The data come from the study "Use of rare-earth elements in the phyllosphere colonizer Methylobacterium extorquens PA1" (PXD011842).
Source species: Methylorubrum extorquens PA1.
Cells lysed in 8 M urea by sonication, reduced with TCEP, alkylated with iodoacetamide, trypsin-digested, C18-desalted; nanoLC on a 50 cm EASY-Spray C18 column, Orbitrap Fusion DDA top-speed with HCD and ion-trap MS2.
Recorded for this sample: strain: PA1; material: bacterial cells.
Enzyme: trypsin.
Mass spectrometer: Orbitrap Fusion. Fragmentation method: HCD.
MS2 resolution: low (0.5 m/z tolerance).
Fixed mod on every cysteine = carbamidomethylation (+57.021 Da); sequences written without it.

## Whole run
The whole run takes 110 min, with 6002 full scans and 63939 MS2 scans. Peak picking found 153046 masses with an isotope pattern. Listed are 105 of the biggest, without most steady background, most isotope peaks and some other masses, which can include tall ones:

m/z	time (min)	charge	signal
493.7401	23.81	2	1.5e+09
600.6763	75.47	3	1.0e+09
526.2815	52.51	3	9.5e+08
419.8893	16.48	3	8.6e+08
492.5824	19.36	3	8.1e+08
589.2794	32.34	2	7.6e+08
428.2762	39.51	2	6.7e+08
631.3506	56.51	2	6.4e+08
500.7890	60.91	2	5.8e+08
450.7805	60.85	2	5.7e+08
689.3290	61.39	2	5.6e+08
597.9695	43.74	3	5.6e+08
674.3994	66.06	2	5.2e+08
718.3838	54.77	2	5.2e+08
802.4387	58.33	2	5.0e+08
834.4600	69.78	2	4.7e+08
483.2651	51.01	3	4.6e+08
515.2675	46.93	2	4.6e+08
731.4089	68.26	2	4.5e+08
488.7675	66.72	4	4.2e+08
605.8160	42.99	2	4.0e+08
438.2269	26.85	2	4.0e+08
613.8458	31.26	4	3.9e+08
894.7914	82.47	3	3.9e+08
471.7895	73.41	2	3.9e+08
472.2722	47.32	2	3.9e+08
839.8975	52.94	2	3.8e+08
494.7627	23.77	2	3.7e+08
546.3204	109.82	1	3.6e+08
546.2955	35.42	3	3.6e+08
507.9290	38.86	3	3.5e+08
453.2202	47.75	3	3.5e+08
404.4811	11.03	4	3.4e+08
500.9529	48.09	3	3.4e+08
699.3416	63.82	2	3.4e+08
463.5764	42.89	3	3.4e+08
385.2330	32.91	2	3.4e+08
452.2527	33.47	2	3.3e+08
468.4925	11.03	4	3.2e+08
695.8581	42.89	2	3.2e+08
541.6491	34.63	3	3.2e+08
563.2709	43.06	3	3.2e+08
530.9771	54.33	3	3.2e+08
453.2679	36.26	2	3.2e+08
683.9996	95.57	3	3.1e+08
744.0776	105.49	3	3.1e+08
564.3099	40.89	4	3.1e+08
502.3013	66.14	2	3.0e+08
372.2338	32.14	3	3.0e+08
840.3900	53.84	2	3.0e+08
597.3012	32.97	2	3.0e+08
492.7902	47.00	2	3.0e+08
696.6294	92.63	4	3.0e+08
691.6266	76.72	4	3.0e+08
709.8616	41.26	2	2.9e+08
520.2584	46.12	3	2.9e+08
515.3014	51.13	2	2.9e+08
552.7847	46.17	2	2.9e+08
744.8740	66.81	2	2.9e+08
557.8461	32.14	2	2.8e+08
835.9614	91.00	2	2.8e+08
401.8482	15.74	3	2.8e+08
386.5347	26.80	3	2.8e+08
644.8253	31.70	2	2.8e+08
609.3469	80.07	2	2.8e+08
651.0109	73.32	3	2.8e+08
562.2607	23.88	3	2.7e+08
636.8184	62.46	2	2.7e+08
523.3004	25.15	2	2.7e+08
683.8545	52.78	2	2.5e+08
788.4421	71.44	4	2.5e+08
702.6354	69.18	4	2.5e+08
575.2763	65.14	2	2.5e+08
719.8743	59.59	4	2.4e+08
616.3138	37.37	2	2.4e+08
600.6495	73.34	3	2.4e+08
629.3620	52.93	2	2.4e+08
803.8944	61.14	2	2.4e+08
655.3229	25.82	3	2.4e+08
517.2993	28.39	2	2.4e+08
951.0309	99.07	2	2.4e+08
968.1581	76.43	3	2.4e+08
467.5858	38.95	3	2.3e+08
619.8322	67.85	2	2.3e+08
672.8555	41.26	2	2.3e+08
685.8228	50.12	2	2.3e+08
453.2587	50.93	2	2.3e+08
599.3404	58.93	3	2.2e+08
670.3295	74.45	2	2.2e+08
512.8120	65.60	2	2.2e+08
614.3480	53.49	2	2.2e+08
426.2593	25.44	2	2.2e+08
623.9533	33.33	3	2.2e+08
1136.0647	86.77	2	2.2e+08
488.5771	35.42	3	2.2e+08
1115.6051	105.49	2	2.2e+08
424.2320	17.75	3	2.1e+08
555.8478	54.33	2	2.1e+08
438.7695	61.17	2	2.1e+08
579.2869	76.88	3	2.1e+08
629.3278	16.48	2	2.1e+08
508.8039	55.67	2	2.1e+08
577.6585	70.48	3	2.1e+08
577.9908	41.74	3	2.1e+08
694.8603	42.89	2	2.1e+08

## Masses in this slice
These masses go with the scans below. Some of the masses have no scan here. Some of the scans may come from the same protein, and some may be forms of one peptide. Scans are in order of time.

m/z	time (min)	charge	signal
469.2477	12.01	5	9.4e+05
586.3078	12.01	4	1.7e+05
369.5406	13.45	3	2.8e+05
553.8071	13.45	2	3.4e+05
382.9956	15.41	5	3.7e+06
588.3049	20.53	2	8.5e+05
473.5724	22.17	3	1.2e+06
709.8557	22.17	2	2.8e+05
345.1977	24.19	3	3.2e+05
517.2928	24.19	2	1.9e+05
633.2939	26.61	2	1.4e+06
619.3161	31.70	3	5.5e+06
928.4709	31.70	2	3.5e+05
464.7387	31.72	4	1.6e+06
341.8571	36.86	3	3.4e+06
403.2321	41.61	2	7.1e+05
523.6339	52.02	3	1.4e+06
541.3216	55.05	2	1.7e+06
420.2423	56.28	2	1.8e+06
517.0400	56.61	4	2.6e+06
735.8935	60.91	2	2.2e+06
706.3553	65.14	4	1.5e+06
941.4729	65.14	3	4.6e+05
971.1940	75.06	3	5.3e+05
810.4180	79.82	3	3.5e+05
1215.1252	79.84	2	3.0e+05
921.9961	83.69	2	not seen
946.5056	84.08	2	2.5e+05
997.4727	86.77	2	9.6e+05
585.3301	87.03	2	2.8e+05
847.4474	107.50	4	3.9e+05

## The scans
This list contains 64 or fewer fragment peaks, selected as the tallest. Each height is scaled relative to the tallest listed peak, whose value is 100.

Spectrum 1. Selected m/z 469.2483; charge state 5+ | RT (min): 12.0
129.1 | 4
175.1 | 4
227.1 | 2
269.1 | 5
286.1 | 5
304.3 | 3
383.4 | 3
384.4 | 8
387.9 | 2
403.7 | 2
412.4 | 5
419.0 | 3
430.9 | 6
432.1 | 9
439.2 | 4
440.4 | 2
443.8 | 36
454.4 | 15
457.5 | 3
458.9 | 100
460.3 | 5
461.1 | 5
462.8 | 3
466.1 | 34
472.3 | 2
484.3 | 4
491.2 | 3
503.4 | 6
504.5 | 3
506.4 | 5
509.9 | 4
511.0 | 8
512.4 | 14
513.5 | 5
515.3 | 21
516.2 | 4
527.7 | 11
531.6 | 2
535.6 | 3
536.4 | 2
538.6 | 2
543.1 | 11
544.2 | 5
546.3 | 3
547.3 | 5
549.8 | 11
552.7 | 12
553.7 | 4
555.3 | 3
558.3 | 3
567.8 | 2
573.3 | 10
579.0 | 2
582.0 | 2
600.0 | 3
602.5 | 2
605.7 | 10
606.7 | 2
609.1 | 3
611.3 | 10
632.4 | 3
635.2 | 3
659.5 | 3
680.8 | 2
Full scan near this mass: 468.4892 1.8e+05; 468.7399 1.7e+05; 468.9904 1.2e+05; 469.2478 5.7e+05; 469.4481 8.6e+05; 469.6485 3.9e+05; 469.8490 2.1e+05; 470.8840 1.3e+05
Proposed peptide: ERPEPAERPARPERPAAQER - 0.99
Identified fragments:
175.1: y1
304.3: y2
383.4: b3
432.1: y3
466.1: p-H2O^5
503.4: y4
512.4: b4
513.5: b4 iso1
527.7: y9++
605.7: y10++
611.3: y16+++

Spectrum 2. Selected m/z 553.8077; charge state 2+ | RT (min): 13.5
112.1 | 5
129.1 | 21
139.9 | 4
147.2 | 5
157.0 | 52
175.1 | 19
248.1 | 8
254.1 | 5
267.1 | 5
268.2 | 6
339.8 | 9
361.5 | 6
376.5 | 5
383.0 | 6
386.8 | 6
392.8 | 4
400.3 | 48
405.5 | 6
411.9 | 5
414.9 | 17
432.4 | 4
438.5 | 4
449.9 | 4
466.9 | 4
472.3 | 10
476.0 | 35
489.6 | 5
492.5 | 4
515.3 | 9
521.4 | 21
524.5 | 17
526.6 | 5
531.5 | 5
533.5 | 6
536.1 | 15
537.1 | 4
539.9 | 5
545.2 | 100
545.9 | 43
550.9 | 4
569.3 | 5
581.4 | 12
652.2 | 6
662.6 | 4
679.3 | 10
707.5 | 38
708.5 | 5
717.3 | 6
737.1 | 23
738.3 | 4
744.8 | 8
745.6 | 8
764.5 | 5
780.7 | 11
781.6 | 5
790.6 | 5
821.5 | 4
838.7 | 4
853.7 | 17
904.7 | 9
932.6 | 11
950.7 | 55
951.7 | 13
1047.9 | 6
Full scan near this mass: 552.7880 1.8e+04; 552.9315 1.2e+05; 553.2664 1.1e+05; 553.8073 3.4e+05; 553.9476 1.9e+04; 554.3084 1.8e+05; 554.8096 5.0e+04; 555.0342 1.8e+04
Proposed peptide: RPPAVGEGPAR - 0.99
Identified fragments:
129.1: a1
175.1: y1
400.3: y4
476.0: y10++
521.4: b5
545.2: p-H2O++
569.3: y6-NH3
707.5: b7
708.5: b7 iso1
764.5: b8
853.7: y9
904.7: a10
932.6: b10
950.7: y10
951.7: y10 iso1

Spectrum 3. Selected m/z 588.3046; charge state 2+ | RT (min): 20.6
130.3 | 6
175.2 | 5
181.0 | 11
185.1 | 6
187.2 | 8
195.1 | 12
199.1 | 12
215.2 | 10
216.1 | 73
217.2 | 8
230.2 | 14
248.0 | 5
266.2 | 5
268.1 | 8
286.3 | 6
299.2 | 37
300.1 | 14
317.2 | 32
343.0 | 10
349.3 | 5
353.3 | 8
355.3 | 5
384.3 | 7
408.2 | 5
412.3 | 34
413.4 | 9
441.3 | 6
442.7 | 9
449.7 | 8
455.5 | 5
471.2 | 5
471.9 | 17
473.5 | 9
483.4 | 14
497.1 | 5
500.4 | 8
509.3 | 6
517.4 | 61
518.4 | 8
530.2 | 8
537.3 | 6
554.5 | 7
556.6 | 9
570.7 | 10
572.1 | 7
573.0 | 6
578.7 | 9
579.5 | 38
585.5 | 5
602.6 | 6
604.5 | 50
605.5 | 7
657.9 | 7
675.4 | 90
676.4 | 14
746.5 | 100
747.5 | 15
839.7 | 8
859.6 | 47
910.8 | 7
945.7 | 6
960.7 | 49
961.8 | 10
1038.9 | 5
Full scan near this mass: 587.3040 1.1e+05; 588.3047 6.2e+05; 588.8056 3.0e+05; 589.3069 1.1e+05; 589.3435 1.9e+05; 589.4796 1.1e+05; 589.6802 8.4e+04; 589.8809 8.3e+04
Proposed peptide: SQTLAASPASSR - 0.99
Identified fragments:
175.2: y1
199.1: b2-NH3
216.1: b2
299.2: b3-H2O
317.2: b3
349.3: y3
412.3: b4-H2O
471.9: y10-H2O++
473.5: a5
483.4: b5-H2O
500.4: y5-NH3
517.4: y5
518.4: y5 iso1
554.5: b6-H2O
579.5: p-H2O++
604.5: y6
605.5: y6 iso1
675.4: y7
676.4: y7 iso1
746.5: y8
747.5: y8 iso1
859.6: y9
960.7: y10
961.8: y10 iso1

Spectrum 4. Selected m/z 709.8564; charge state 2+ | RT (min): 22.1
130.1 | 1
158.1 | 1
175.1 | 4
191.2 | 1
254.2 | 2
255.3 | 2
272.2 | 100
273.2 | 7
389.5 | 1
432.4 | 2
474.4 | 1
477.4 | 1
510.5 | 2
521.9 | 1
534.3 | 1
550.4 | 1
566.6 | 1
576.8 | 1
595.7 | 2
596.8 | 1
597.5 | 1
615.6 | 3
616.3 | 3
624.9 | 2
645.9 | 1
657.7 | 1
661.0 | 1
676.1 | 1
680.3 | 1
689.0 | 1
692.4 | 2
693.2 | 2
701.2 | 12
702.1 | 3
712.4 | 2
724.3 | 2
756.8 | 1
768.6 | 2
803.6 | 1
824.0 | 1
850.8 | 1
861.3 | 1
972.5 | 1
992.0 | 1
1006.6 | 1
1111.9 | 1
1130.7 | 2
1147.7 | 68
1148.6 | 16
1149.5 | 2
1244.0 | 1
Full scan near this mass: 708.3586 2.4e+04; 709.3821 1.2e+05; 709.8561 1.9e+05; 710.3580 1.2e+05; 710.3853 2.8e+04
Proposed peptide: RAVYEASPASDPR - 0.90
Identified fragments:
175.1: y1
272.2: y2
701.2: p-H2O++
1147.7: b11
1148.6: b11 iso1

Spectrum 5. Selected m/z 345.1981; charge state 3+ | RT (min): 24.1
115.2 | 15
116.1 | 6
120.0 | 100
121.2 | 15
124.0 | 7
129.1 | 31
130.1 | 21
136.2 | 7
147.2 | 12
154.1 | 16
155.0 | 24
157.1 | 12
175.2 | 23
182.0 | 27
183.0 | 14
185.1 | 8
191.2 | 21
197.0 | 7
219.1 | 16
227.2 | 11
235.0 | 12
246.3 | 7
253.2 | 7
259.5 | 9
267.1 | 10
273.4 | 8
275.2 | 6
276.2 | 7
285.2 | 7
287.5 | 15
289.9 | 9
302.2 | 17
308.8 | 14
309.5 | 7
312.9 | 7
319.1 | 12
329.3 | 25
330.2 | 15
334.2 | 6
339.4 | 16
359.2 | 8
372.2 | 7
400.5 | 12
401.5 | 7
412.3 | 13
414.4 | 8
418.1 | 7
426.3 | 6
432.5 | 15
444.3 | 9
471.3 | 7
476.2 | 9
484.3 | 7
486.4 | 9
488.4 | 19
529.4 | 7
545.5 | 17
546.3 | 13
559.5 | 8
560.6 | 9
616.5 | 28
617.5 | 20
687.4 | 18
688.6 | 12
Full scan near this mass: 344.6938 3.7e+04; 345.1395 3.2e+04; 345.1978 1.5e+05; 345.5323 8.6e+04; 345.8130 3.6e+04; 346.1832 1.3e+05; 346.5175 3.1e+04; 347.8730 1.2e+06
Proposed peptide: QAFAALREK - 0.95
Identified fragments:
120.0: Imm-F
129.1: y1-H2O
147.2: y1
276.2: y2
308.8: y5++
329.3: b3-H2O
339.4: p-H2O+++
432.5: y3
471.3: b5-H2O
545.5: y4
616.5: y5
687.4: y6

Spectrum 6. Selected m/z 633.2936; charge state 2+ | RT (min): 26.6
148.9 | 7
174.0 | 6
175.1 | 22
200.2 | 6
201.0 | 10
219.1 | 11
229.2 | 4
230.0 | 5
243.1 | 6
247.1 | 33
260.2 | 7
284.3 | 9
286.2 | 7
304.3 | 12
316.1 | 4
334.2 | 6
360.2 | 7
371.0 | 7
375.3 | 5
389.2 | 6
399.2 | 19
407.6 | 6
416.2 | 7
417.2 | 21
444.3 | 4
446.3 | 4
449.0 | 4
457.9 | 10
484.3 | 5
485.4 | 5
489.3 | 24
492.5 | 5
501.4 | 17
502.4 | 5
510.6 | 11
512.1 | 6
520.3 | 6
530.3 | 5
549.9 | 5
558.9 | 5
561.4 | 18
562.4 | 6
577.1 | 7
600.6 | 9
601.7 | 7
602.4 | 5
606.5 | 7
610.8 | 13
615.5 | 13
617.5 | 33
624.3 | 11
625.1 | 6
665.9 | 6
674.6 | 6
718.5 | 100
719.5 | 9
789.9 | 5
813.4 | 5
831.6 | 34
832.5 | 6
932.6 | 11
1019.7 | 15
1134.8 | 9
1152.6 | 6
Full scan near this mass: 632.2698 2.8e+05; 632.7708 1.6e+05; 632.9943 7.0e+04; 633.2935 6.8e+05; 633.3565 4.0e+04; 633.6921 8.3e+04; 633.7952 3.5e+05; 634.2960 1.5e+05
Proposed peptide: MDSTLTQNAER - 0.99
Identified fragments:
175.1: y1
219.1: a2
229.2: b2-H2O
247.1: b2
286.2: y2-H2O
304.3: y2
316.1: b3-H2O
334.2: b3
375.3: y3
417.2: b4-H2O
457.9: y8-H2O++
489.3: y4
501.4: y9-H2O++
510.6: y9++
520.3: a5
530.3: b5-H2O
617.5: y5
624.3: p-H2O++
718.5: y6
719.5: y6 iso1
831.6: y7
832.5: y7 iso1
932.6: y8
1019.7: y9
1134.8: y10

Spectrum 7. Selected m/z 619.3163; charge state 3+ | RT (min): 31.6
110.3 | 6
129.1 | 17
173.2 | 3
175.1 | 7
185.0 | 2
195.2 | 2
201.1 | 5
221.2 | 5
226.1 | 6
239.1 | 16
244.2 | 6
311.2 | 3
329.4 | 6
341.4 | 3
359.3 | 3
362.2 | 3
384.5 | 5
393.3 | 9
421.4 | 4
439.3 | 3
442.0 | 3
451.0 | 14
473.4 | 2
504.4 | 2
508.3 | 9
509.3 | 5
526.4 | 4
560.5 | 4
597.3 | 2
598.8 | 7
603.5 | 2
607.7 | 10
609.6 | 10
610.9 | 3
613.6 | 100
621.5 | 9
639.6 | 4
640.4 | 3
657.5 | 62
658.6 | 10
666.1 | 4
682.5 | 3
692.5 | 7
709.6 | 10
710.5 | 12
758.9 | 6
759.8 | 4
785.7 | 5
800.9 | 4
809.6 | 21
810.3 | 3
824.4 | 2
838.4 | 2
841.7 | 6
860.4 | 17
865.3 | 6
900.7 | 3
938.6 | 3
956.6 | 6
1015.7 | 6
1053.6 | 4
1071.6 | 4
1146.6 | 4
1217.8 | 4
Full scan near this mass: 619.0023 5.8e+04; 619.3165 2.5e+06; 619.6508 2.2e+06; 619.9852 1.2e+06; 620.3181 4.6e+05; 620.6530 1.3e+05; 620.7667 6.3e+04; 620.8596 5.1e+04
Proposed peptide: HTTVSIAMDDKPSQAVR - 0.99
Identified fragments:
175.1: y1
221.2: b2-H2O
239.1: b2
393.3: y7++
439.3: b4
451.0: y8++
473.4: y4
508.3: y9++ or b5-H2O
526.4: b5
560.5: y5
609.6: y11++
613.6: p-H2O+++
621.5: b6-H2O
657.5: y6
658.6: y6 iso1
666.1: y12++
709.6: y13++
710.5: b7
758.9: y14++
785.7: y7
809.6: y15++
860.4: y16++
900.7: y8
956.6: b9
1015.7: y9
1053.6: b10-H2O
1071.6: b10
1146.6: y10
1217.8: y11

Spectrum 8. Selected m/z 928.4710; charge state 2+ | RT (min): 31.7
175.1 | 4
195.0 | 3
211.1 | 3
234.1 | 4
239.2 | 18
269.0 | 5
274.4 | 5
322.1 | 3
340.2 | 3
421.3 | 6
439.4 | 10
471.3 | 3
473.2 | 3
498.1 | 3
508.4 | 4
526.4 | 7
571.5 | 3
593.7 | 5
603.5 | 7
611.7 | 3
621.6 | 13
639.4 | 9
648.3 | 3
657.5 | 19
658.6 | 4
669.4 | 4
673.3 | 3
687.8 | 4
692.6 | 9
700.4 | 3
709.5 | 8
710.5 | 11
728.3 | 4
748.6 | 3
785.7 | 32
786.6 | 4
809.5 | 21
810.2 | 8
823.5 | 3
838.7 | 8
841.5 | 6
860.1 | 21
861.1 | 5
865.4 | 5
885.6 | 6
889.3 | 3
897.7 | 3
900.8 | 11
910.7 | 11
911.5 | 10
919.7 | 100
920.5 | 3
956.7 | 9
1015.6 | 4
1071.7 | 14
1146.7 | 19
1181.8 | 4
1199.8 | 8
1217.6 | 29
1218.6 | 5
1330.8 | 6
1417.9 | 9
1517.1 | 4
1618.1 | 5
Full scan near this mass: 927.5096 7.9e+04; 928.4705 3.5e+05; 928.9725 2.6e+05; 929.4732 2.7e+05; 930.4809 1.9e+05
Same neutral mass as scan 7, at another charge and at about the same time. Recurring here: scan 7's y7, y8, y9, y10, y11, y13++, y15++ and y16++.
Proposed peptide: HTTVSIAMDDKPSQAVR - 0.99
Identified fragments:
211.1: a2
239.2: b2
274.4: y2
340.2: b3
421.3: b4-H2O
439.4: b4
526.4: b5
621.6: b6-H2O
639.4: b6
657.5: y6
658.6: y6 iso1
692.6: b7-H2O
709.5: y13++
710.5: b7
785.7: y7
786.6: y7 iso1
809.5: y15++
860.1: y16++
900.8: y8
919.7: p-H2O++
956.7: b9
1015.6: y9
1071.7: b10
1146.7: y10
1181.8: b11-H2O
1199.8: b11
1217.6: y11
1218.6: y11 iso1
1330.8: y12
1417.9: y13
1618.1: y15

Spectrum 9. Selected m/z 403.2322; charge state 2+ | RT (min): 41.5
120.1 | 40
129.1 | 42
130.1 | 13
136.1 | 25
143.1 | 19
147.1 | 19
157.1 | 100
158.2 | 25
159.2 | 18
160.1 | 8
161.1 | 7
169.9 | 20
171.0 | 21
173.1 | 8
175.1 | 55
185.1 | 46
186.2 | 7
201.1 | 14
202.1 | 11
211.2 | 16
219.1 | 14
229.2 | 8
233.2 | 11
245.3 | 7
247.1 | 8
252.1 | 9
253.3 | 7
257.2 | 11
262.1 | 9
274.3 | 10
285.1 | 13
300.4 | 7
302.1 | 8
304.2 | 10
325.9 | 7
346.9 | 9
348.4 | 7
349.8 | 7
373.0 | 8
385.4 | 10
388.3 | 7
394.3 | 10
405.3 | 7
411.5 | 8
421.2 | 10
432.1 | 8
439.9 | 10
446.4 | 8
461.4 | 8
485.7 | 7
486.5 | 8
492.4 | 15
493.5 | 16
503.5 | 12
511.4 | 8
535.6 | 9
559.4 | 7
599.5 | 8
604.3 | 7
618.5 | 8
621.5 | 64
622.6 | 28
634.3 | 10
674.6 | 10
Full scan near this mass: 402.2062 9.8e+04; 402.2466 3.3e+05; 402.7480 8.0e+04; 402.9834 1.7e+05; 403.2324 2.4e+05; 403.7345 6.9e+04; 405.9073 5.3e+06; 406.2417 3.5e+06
Proposed peptide: AIEAFVR - 0.95
Identified fragments:
120.1: Imm-F
157.1: a2 or y1-H2O
175.1: y1
185.1: b2
257.2: y2-NH3
274.3: y2
385.4: b4
394.3: p-H2O++
421.2: y3
492.4: y4
604.3: y5-NH3
621.5: y5
622.6: y5 iso1

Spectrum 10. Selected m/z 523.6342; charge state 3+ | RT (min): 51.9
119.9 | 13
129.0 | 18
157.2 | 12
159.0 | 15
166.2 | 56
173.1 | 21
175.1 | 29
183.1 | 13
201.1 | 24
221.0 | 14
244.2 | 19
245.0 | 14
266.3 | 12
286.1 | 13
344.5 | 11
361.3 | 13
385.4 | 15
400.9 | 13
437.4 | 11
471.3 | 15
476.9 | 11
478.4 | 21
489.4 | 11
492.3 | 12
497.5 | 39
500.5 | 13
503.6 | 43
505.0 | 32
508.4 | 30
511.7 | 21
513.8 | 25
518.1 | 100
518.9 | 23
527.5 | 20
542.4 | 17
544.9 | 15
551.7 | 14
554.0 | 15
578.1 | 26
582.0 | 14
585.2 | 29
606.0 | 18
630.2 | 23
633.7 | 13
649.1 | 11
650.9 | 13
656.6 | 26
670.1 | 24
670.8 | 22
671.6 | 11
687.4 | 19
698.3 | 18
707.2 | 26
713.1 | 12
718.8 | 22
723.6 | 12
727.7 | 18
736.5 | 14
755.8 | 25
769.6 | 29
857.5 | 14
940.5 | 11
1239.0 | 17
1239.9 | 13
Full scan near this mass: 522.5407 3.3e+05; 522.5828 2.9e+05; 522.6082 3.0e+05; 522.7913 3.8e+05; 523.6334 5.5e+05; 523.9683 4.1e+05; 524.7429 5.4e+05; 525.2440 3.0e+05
Proposed peptide: RLDEAALLGVAERR - 0.99
Identified fragments:
129.0: a1
166.2: y2++
175.1: y1
266.3: y4++
385.4: b7++
400.9: y7++
585.2: b5
630.2: y5
687.4: y6
707.2: y13++

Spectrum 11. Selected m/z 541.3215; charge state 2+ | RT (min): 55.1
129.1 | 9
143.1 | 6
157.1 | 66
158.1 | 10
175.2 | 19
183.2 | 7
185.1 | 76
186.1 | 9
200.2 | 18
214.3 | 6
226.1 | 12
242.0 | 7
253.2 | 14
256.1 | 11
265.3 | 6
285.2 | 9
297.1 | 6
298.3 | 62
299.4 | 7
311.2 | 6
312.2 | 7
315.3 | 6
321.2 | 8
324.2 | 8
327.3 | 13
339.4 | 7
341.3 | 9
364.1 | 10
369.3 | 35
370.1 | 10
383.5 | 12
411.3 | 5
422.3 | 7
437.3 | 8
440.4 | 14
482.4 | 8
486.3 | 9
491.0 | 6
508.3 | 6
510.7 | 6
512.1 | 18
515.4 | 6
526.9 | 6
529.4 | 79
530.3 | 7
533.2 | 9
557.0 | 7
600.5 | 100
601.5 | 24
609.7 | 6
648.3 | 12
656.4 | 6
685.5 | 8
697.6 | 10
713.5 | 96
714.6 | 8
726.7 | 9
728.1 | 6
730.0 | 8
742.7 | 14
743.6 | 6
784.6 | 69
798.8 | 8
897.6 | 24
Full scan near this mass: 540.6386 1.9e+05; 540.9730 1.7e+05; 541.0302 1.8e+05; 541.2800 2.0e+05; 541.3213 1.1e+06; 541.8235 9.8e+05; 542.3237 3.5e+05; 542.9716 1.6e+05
Proposed peptide: ALLALAPQER - 0.99
Identified fragments:
157.1: a2 or y1-H2O
175.2: y1
185.1: b2
298.3: b3
341.3: a4
369.3: b4
370.1: b4 iso1
482.4: b5
529.4: y4
530.3: y4 iso1
600.5: y5
601.5: y5 iso1
713.5: y6
714.6: y6 iso1
784.6: y7
897.6: y8

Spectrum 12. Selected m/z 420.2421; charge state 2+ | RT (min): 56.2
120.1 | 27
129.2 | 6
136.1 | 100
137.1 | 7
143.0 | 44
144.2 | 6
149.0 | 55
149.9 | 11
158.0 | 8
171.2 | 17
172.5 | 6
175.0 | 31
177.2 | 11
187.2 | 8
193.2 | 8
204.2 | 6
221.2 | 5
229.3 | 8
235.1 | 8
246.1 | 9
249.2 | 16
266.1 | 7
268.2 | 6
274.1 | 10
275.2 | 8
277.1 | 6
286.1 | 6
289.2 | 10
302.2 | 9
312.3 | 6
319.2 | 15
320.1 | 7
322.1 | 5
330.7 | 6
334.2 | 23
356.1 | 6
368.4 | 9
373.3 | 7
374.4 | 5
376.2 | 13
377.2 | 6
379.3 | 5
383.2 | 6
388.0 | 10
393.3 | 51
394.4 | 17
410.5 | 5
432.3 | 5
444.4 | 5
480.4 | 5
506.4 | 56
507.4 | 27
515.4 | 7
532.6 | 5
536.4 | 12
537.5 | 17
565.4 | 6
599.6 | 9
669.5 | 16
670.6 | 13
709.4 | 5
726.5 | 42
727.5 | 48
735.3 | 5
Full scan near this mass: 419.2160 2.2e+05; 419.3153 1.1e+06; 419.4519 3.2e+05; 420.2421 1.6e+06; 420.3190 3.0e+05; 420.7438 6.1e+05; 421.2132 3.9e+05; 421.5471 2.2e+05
Proposed peptide: IGYLFAR - 0.99
Identified fragments:
120.1: Imm-F
136.1: Imm-Y
171.2: b2
175.0: y1
229.3: y2-NH3
246.1: y2
334.2: b3
376.2: y3-NH3
393.3: y3
394.4: y3 iso1
506.4: y4
669.5: y5
709.4: y6-NH3
726.5: y6

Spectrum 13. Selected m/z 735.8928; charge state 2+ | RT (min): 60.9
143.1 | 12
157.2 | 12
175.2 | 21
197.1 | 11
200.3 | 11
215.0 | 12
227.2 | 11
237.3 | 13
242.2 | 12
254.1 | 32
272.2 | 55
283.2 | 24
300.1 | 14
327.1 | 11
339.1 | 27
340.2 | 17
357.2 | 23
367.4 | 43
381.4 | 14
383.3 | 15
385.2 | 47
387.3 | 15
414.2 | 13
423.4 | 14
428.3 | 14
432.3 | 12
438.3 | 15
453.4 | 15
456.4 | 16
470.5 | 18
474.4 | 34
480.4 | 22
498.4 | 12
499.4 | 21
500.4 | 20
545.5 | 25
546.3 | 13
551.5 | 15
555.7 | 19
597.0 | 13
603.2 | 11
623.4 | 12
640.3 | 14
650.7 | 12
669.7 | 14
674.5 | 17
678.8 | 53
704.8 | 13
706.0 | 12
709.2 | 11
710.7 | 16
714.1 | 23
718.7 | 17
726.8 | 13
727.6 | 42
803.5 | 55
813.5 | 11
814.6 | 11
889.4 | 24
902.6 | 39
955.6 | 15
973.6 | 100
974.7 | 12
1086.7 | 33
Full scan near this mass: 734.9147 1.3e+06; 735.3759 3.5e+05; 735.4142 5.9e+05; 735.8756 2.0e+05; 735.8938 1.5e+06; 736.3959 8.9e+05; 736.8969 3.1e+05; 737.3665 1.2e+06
Proposed peptide: IGTLIAVEEASPDR - 0.99
Identified fragments:
143.1: a2
157.2: y1-H2O
175.2: y1
272.2: b3
367.4: b4-H2O
385.2: b4
387.3: y3
456.4: y4-H2O
470.5: a5
474.4: y4
480.4: b5-H2O
498.4: b5
545.5: y5
551.5: b6-H2O
674.5: y6
803.5: y7
902.6: y8
955.6: y9-H2O
973.6: y9
974.7: y9 iso1
1086.7: y10

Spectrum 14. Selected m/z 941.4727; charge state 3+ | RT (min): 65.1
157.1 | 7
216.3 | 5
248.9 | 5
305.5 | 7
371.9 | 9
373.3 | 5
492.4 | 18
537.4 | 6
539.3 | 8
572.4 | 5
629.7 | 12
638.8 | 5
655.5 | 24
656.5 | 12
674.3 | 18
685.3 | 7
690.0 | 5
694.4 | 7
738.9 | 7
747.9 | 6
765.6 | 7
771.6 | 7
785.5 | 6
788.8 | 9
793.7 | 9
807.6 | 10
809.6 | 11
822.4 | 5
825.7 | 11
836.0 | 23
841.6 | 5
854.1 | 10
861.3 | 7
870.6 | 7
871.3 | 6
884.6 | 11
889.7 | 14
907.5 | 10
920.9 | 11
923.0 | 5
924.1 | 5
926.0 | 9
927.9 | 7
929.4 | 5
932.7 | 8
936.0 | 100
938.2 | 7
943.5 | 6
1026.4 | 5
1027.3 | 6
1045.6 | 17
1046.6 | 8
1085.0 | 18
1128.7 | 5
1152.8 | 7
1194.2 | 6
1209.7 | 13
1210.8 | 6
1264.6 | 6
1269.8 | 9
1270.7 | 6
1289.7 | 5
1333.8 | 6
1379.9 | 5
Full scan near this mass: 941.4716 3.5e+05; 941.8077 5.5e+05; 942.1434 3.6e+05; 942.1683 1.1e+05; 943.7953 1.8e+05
Proposed peptide: SNRVCISLDAMGGDHGPTTVVPGAAIAR - 0.90
Identified fragments:
157.1: y1-H2O
655.5: y7
656.5: y7 iso1
674.3: y14++
738.9: b14++
788.8: y17++
807.6: b15++
836.0: b16++
854.1: y18++
884.6: b17++
889.7: y19++
926.0: b18-H2O++
936.0: p-H2O+++
1045.6: b9
1046.6: b9 iso1
1085.0: b21++
1152.8: y12
1209.7: y13
1210.8: y13 iso1

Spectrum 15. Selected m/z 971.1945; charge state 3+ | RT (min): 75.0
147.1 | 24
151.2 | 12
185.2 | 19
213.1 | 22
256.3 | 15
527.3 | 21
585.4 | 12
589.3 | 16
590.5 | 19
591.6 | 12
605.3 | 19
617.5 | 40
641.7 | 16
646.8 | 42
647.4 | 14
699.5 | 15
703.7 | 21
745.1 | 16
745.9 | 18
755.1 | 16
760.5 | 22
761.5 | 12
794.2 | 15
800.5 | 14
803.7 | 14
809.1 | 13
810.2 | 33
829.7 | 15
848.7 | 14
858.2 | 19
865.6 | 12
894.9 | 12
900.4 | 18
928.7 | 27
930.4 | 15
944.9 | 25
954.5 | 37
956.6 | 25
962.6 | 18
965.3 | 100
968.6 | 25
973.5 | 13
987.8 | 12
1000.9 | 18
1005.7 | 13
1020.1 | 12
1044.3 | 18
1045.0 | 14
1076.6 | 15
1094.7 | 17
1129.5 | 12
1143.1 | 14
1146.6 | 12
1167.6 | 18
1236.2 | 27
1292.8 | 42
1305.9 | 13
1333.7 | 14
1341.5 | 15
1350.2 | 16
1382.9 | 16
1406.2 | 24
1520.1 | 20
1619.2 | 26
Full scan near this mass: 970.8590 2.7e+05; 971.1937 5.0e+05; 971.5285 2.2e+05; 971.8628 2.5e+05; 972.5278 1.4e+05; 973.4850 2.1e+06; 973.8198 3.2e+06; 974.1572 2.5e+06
Proposed peptide: IVLDVERPTVGLLNVGTEEMKGNEAVK with an M+1 precursor - 0.98
Identified fragments:
147.1: y1
185.2: a2
590.5: b11++
617.5: y6
646.8: b12++ or y12++
703.7: b13++
760.5: b14++
810.2: y15++ or b15++
829.7: b16-H2O++
900.4: y25+++
944.9: y18++ or b18-H2O++
965.3: p-H2O+++
1005.7: y9
1292.8: y12
1333.7: b25++
1350.2: y25++
1382.9: b26++
1406.2: b13
1520.1: b14
1619.2: b15

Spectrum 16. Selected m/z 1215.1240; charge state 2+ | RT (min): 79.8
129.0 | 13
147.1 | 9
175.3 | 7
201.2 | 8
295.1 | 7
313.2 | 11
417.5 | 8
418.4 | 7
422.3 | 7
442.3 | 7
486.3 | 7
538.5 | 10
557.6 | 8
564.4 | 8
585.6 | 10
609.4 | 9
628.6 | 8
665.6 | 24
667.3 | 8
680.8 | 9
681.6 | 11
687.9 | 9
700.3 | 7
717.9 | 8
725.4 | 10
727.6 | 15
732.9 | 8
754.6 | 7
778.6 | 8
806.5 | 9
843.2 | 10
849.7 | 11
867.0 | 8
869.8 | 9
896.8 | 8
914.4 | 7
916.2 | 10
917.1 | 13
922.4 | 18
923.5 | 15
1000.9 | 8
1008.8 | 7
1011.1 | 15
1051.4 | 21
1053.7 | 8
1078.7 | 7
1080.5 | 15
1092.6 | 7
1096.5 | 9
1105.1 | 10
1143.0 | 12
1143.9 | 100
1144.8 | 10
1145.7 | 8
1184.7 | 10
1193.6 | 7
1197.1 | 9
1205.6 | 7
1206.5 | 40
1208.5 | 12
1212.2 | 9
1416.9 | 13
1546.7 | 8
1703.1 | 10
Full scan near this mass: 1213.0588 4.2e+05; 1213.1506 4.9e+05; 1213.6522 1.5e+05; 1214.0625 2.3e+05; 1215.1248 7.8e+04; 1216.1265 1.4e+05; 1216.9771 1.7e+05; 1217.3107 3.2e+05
Proposed peptide: LQSLGSQVEAGPALNDALTFNQR - 0.98
Identified fragments:
175.3: y1
417.5: y3
442.3: b4
564.4: y4
665.6: y5
680.8: y12++
700.3: y13-H2O++
778.6: y6
849.7: y7
1051.4: y20++
1053.7: b11-NH3
1078.7: y9
1206.5: p-H2O++
1416.9: y13

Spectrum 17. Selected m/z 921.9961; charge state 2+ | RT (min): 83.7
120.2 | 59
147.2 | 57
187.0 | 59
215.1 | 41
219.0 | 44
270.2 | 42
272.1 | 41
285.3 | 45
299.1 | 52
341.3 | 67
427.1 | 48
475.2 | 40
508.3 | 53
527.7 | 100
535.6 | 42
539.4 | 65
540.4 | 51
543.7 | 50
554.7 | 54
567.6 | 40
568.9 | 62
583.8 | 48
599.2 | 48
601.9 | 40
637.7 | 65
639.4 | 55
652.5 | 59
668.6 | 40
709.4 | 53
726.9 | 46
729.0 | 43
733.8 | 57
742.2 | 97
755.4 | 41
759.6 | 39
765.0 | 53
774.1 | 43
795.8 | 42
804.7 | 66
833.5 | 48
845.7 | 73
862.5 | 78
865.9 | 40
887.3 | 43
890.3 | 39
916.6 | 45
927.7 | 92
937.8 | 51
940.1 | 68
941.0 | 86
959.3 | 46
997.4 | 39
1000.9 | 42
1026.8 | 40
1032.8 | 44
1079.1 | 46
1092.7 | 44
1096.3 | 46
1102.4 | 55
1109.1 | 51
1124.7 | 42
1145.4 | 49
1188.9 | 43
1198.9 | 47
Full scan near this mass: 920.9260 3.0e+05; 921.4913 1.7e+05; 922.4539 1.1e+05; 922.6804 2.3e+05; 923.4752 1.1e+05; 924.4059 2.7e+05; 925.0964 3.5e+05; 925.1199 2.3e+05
Proposed peptide: not identified

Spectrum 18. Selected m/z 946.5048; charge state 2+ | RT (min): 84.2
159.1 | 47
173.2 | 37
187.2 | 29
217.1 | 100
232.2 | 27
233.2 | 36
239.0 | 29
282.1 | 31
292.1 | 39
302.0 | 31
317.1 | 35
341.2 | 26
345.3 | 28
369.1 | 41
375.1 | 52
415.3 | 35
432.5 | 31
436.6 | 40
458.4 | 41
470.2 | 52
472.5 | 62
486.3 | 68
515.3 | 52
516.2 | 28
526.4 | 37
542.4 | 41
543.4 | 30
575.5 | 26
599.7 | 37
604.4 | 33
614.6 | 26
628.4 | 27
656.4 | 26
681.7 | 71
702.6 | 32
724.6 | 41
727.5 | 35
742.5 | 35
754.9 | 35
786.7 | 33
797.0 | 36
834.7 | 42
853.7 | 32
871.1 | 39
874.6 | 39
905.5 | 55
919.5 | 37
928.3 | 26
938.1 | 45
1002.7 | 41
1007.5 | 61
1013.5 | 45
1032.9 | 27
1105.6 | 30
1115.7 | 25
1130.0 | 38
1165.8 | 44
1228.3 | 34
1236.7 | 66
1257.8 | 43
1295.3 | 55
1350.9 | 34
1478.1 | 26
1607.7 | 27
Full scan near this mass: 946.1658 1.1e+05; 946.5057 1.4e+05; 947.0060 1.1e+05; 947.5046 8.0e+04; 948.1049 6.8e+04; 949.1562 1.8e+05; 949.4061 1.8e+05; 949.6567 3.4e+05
Proposed peptide: LGPFQIAYQTAGTLNAAR - 0.90
Identified fragments:
317.1: y3
415.3: b4
526.4: y5-H2O or b5-NH3
628.4: a6 or y6-NH3
656.4: b6
702.6: y7
727.5: b7
874.6: y9
1002.7: y10
1165.8: y11
1236.7: y12
1478.1: y14

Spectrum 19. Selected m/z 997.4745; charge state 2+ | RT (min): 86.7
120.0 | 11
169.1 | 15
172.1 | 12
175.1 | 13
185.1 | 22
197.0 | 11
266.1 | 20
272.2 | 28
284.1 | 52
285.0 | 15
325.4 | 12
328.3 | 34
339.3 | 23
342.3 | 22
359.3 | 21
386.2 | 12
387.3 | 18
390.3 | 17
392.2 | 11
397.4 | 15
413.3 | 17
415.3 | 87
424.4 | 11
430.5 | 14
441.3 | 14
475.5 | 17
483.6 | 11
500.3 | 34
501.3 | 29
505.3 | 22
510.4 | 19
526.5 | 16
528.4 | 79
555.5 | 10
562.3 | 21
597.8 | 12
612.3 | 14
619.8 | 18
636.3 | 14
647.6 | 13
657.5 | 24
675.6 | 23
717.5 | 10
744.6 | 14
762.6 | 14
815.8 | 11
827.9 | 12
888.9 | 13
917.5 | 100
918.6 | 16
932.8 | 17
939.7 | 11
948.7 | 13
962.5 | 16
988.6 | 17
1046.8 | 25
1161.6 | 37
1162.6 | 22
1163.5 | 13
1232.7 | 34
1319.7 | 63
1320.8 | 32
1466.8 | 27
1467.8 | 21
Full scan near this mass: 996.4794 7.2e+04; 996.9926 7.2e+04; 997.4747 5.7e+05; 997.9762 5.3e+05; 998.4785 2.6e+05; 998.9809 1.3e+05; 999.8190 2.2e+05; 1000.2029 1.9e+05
Proposed peptide: SPVMLFSADEPLAMDSGAR - 0.99
Identified fragments:
120.0: Imm-F
175.1: y1
185.1: b2
266.1: b3-H2O
284.1: b3
387.3: a4
390.3: y4
397.4: b4-H2O
415.3: b4
500.3: a5
505.3: y5
510.4: b5-H2O
528.4: b5
636.3: y6
657.5: b6-H2O
675.6: b6
744.6: b7-H2O
762.6: b7
917.5: y9
918.6: y9 iso1
988.6: p-H2O++
1046.8: y10
1161.6: y11
1162.6: y11 iso1
1232.7: y12
1319.7: y13
1320.8: y13 iso1
1466.8: y14
1467.8: y14 iso1

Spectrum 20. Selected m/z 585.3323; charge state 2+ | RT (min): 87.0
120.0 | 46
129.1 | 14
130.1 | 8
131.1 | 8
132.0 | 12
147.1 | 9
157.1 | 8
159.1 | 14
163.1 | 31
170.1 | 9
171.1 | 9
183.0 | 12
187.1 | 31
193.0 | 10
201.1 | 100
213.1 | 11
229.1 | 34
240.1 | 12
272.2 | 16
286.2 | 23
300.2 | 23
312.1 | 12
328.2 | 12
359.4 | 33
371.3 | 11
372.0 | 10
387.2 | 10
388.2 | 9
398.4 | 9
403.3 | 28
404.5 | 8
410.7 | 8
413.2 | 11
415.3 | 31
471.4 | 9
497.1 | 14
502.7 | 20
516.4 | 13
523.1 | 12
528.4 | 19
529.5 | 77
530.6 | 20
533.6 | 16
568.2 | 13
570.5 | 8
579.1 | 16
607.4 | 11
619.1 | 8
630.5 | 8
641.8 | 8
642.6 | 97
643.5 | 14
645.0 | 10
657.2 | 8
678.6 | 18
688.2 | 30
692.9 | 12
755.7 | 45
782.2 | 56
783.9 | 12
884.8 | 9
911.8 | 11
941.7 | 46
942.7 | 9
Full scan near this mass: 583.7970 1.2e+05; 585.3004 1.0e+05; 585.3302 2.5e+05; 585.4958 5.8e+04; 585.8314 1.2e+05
Proposed peptide: DIGEILGLSPR - 0.99
Identified fragments:
229.1: b2
272.2: y2
286.2: b3
359.4: y3
415.3: b4
471.4: y9++
528.4: b5
529.5: y5
530.6: y5 iso1
642.6: y6
643.5: y6 iso1
755.7: y7
884.8: y8
941.7: y9
942.7: y9 iso1

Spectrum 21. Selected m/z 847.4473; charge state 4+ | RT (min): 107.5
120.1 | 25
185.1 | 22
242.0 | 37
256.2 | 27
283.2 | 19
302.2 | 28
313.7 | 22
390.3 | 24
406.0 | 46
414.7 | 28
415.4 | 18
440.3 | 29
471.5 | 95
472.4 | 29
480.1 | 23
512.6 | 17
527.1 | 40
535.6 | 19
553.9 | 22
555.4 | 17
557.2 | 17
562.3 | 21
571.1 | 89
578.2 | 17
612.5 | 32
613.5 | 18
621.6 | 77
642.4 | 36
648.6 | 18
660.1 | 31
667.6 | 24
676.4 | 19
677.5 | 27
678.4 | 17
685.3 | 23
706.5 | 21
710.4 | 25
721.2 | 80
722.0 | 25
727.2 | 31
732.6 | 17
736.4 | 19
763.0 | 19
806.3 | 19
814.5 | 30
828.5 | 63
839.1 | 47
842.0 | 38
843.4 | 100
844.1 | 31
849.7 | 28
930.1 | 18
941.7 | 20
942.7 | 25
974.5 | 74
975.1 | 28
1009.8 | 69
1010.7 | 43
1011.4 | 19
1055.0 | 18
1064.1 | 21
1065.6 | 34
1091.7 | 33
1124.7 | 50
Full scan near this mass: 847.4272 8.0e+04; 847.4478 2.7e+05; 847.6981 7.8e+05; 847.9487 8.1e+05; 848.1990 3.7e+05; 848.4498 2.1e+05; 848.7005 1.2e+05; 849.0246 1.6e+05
Proposed peptide: RVPSPGSFLQATQAGEATLTALVLEAMDEGKAK - 0.90
Identified fragments:
120.1: Imm-F
256.2: b2
414.7: b8++
440.3: b4
471.5: b9++
535.6: b10++
571.1: b11++
621.6: b12++
721.2: b14++
828.5: b8
843.4: p-H2O++++
849.7: b17++
941.7: b9
974.5: y19++
1009.8: y20++
1091.7: y10

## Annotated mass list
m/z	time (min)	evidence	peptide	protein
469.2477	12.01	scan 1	ERPEPAERPARPERPAAQER	OmpA-like domain-containing protein (A0A2N9AI71)
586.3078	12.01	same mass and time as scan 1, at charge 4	ERPEPAERPARPERPAAQER	OmpA-like domain-containing protein (A0A2N9AI71)
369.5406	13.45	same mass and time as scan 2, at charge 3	RPPAVGEGPAR	rumA
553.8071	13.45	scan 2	RPPAVGEGPAR	rumA
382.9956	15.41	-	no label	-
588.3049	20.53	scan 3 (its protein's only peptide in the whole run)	SQTLAASPASSR	DoxX family protein (A0A2N9AUA6) (rests on one peptide)
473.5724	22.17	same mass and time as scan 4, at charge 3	RAVYEASPASDPR	metXA
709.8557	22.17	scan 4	RAVYEASPASDPR	metXA
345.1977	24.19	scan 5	QAFAALREK	plsX
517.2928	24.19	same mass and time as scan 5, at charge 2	QAFAALREK	plsX
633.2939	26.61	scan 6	MDSTLTQNAER	metXA
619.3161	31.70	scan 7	HTTVSIAMDDKPSQAVR	plsX
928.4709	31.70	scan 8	HTTVSIAMDDKPSQAVR	plsX
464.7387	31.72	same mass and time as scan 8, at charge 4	HTTVSIAMDDKPSQAVR	plsX
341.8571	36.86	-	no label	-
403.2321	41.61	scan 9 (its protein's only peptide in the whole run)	AIEAFVR	Uncharacterized protein (A0AAX3WI26) (rests on one peptide)
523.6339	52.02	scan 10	RLDEAALLGVAERR	Putative transcriptional regulator, Crp/Fnr family (Modular protein) (A0A2N9AN26)
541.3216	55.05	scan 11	ALLALAPQER	Putative transcriptional regulator, Crp/Fnr family (Modular protein) (A0A2N9AN26)
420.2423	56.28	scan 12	IGYLFAR	plsX
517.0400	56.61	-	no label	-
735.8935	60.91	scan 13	IGTLIAVEEASPDR	rumA
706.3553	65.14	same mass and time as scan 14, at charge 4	SNRVCISLDAMGGDHGPTTVVPGAAIAR	plsX
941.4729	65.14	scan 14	SNRVCISLDAMGGDHGPTTVVPGAAIAR	plsX
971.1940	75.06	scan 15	IVLDVERPTVGLLNVGTEEMKGNEAVK with an M+1 precursor	plsX
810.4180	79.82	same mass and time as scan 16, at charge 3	LQSLGSQVEAGPALNDALTFNQR	flaF
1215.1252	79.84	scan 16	LQSLGSQVEAGPALNDALTFNQR	flaF
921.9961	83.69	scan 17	no label	-
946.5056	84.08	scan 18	LGPFQIAYQTAGTLNAAR	metXA
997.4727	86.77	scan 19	SPVMLFSADEPLAMDSGAR	metXA
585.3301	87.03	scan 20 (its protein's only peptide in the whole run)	DIGEILGLSPR	Response regulator (A0AAX3WAL0) (rests on one peptide)
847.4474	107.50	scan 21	RVPSPGSFLQATQAGEATLTALVLEAMDEGKAK	rumA

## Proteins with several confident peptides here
- Scans 2, 13 and 21: 3 peptides of 23S rRNA (Uracil-5-)-methyltransferase (rumA, A0A2N9AK84, Methylorubrum extorquens). These scans cover residues 49-62 and 230-273 of its 431 residues.
- Scans 4, 6, 18 and 19: 4 peptides of Homoserine O-acetyltransferase (metXA, A0AAX3WJT8, Methylorubrum extorquens). These scans cover residues 1-11 and 23-72 of its 405 residues.
- Scans 5, 7, 8, 12, 14 and 15: 5 peptides of Phosphate acyltransferase (plsX, A0AAX3WL12, Methylorubrum extorquens). These scans cover residues 2-29, 64-80, 171-197 and 267-282 of its 352 residues.
- Scans 10 and 11: 2 peptides of Putative transcriptional regulator, Crp/Fnr family (Modular protein) (TK0001_2090, A0A2N9AN26, Methylorubrum extorquens). These scans cover residues 18-41 of its 511 residues.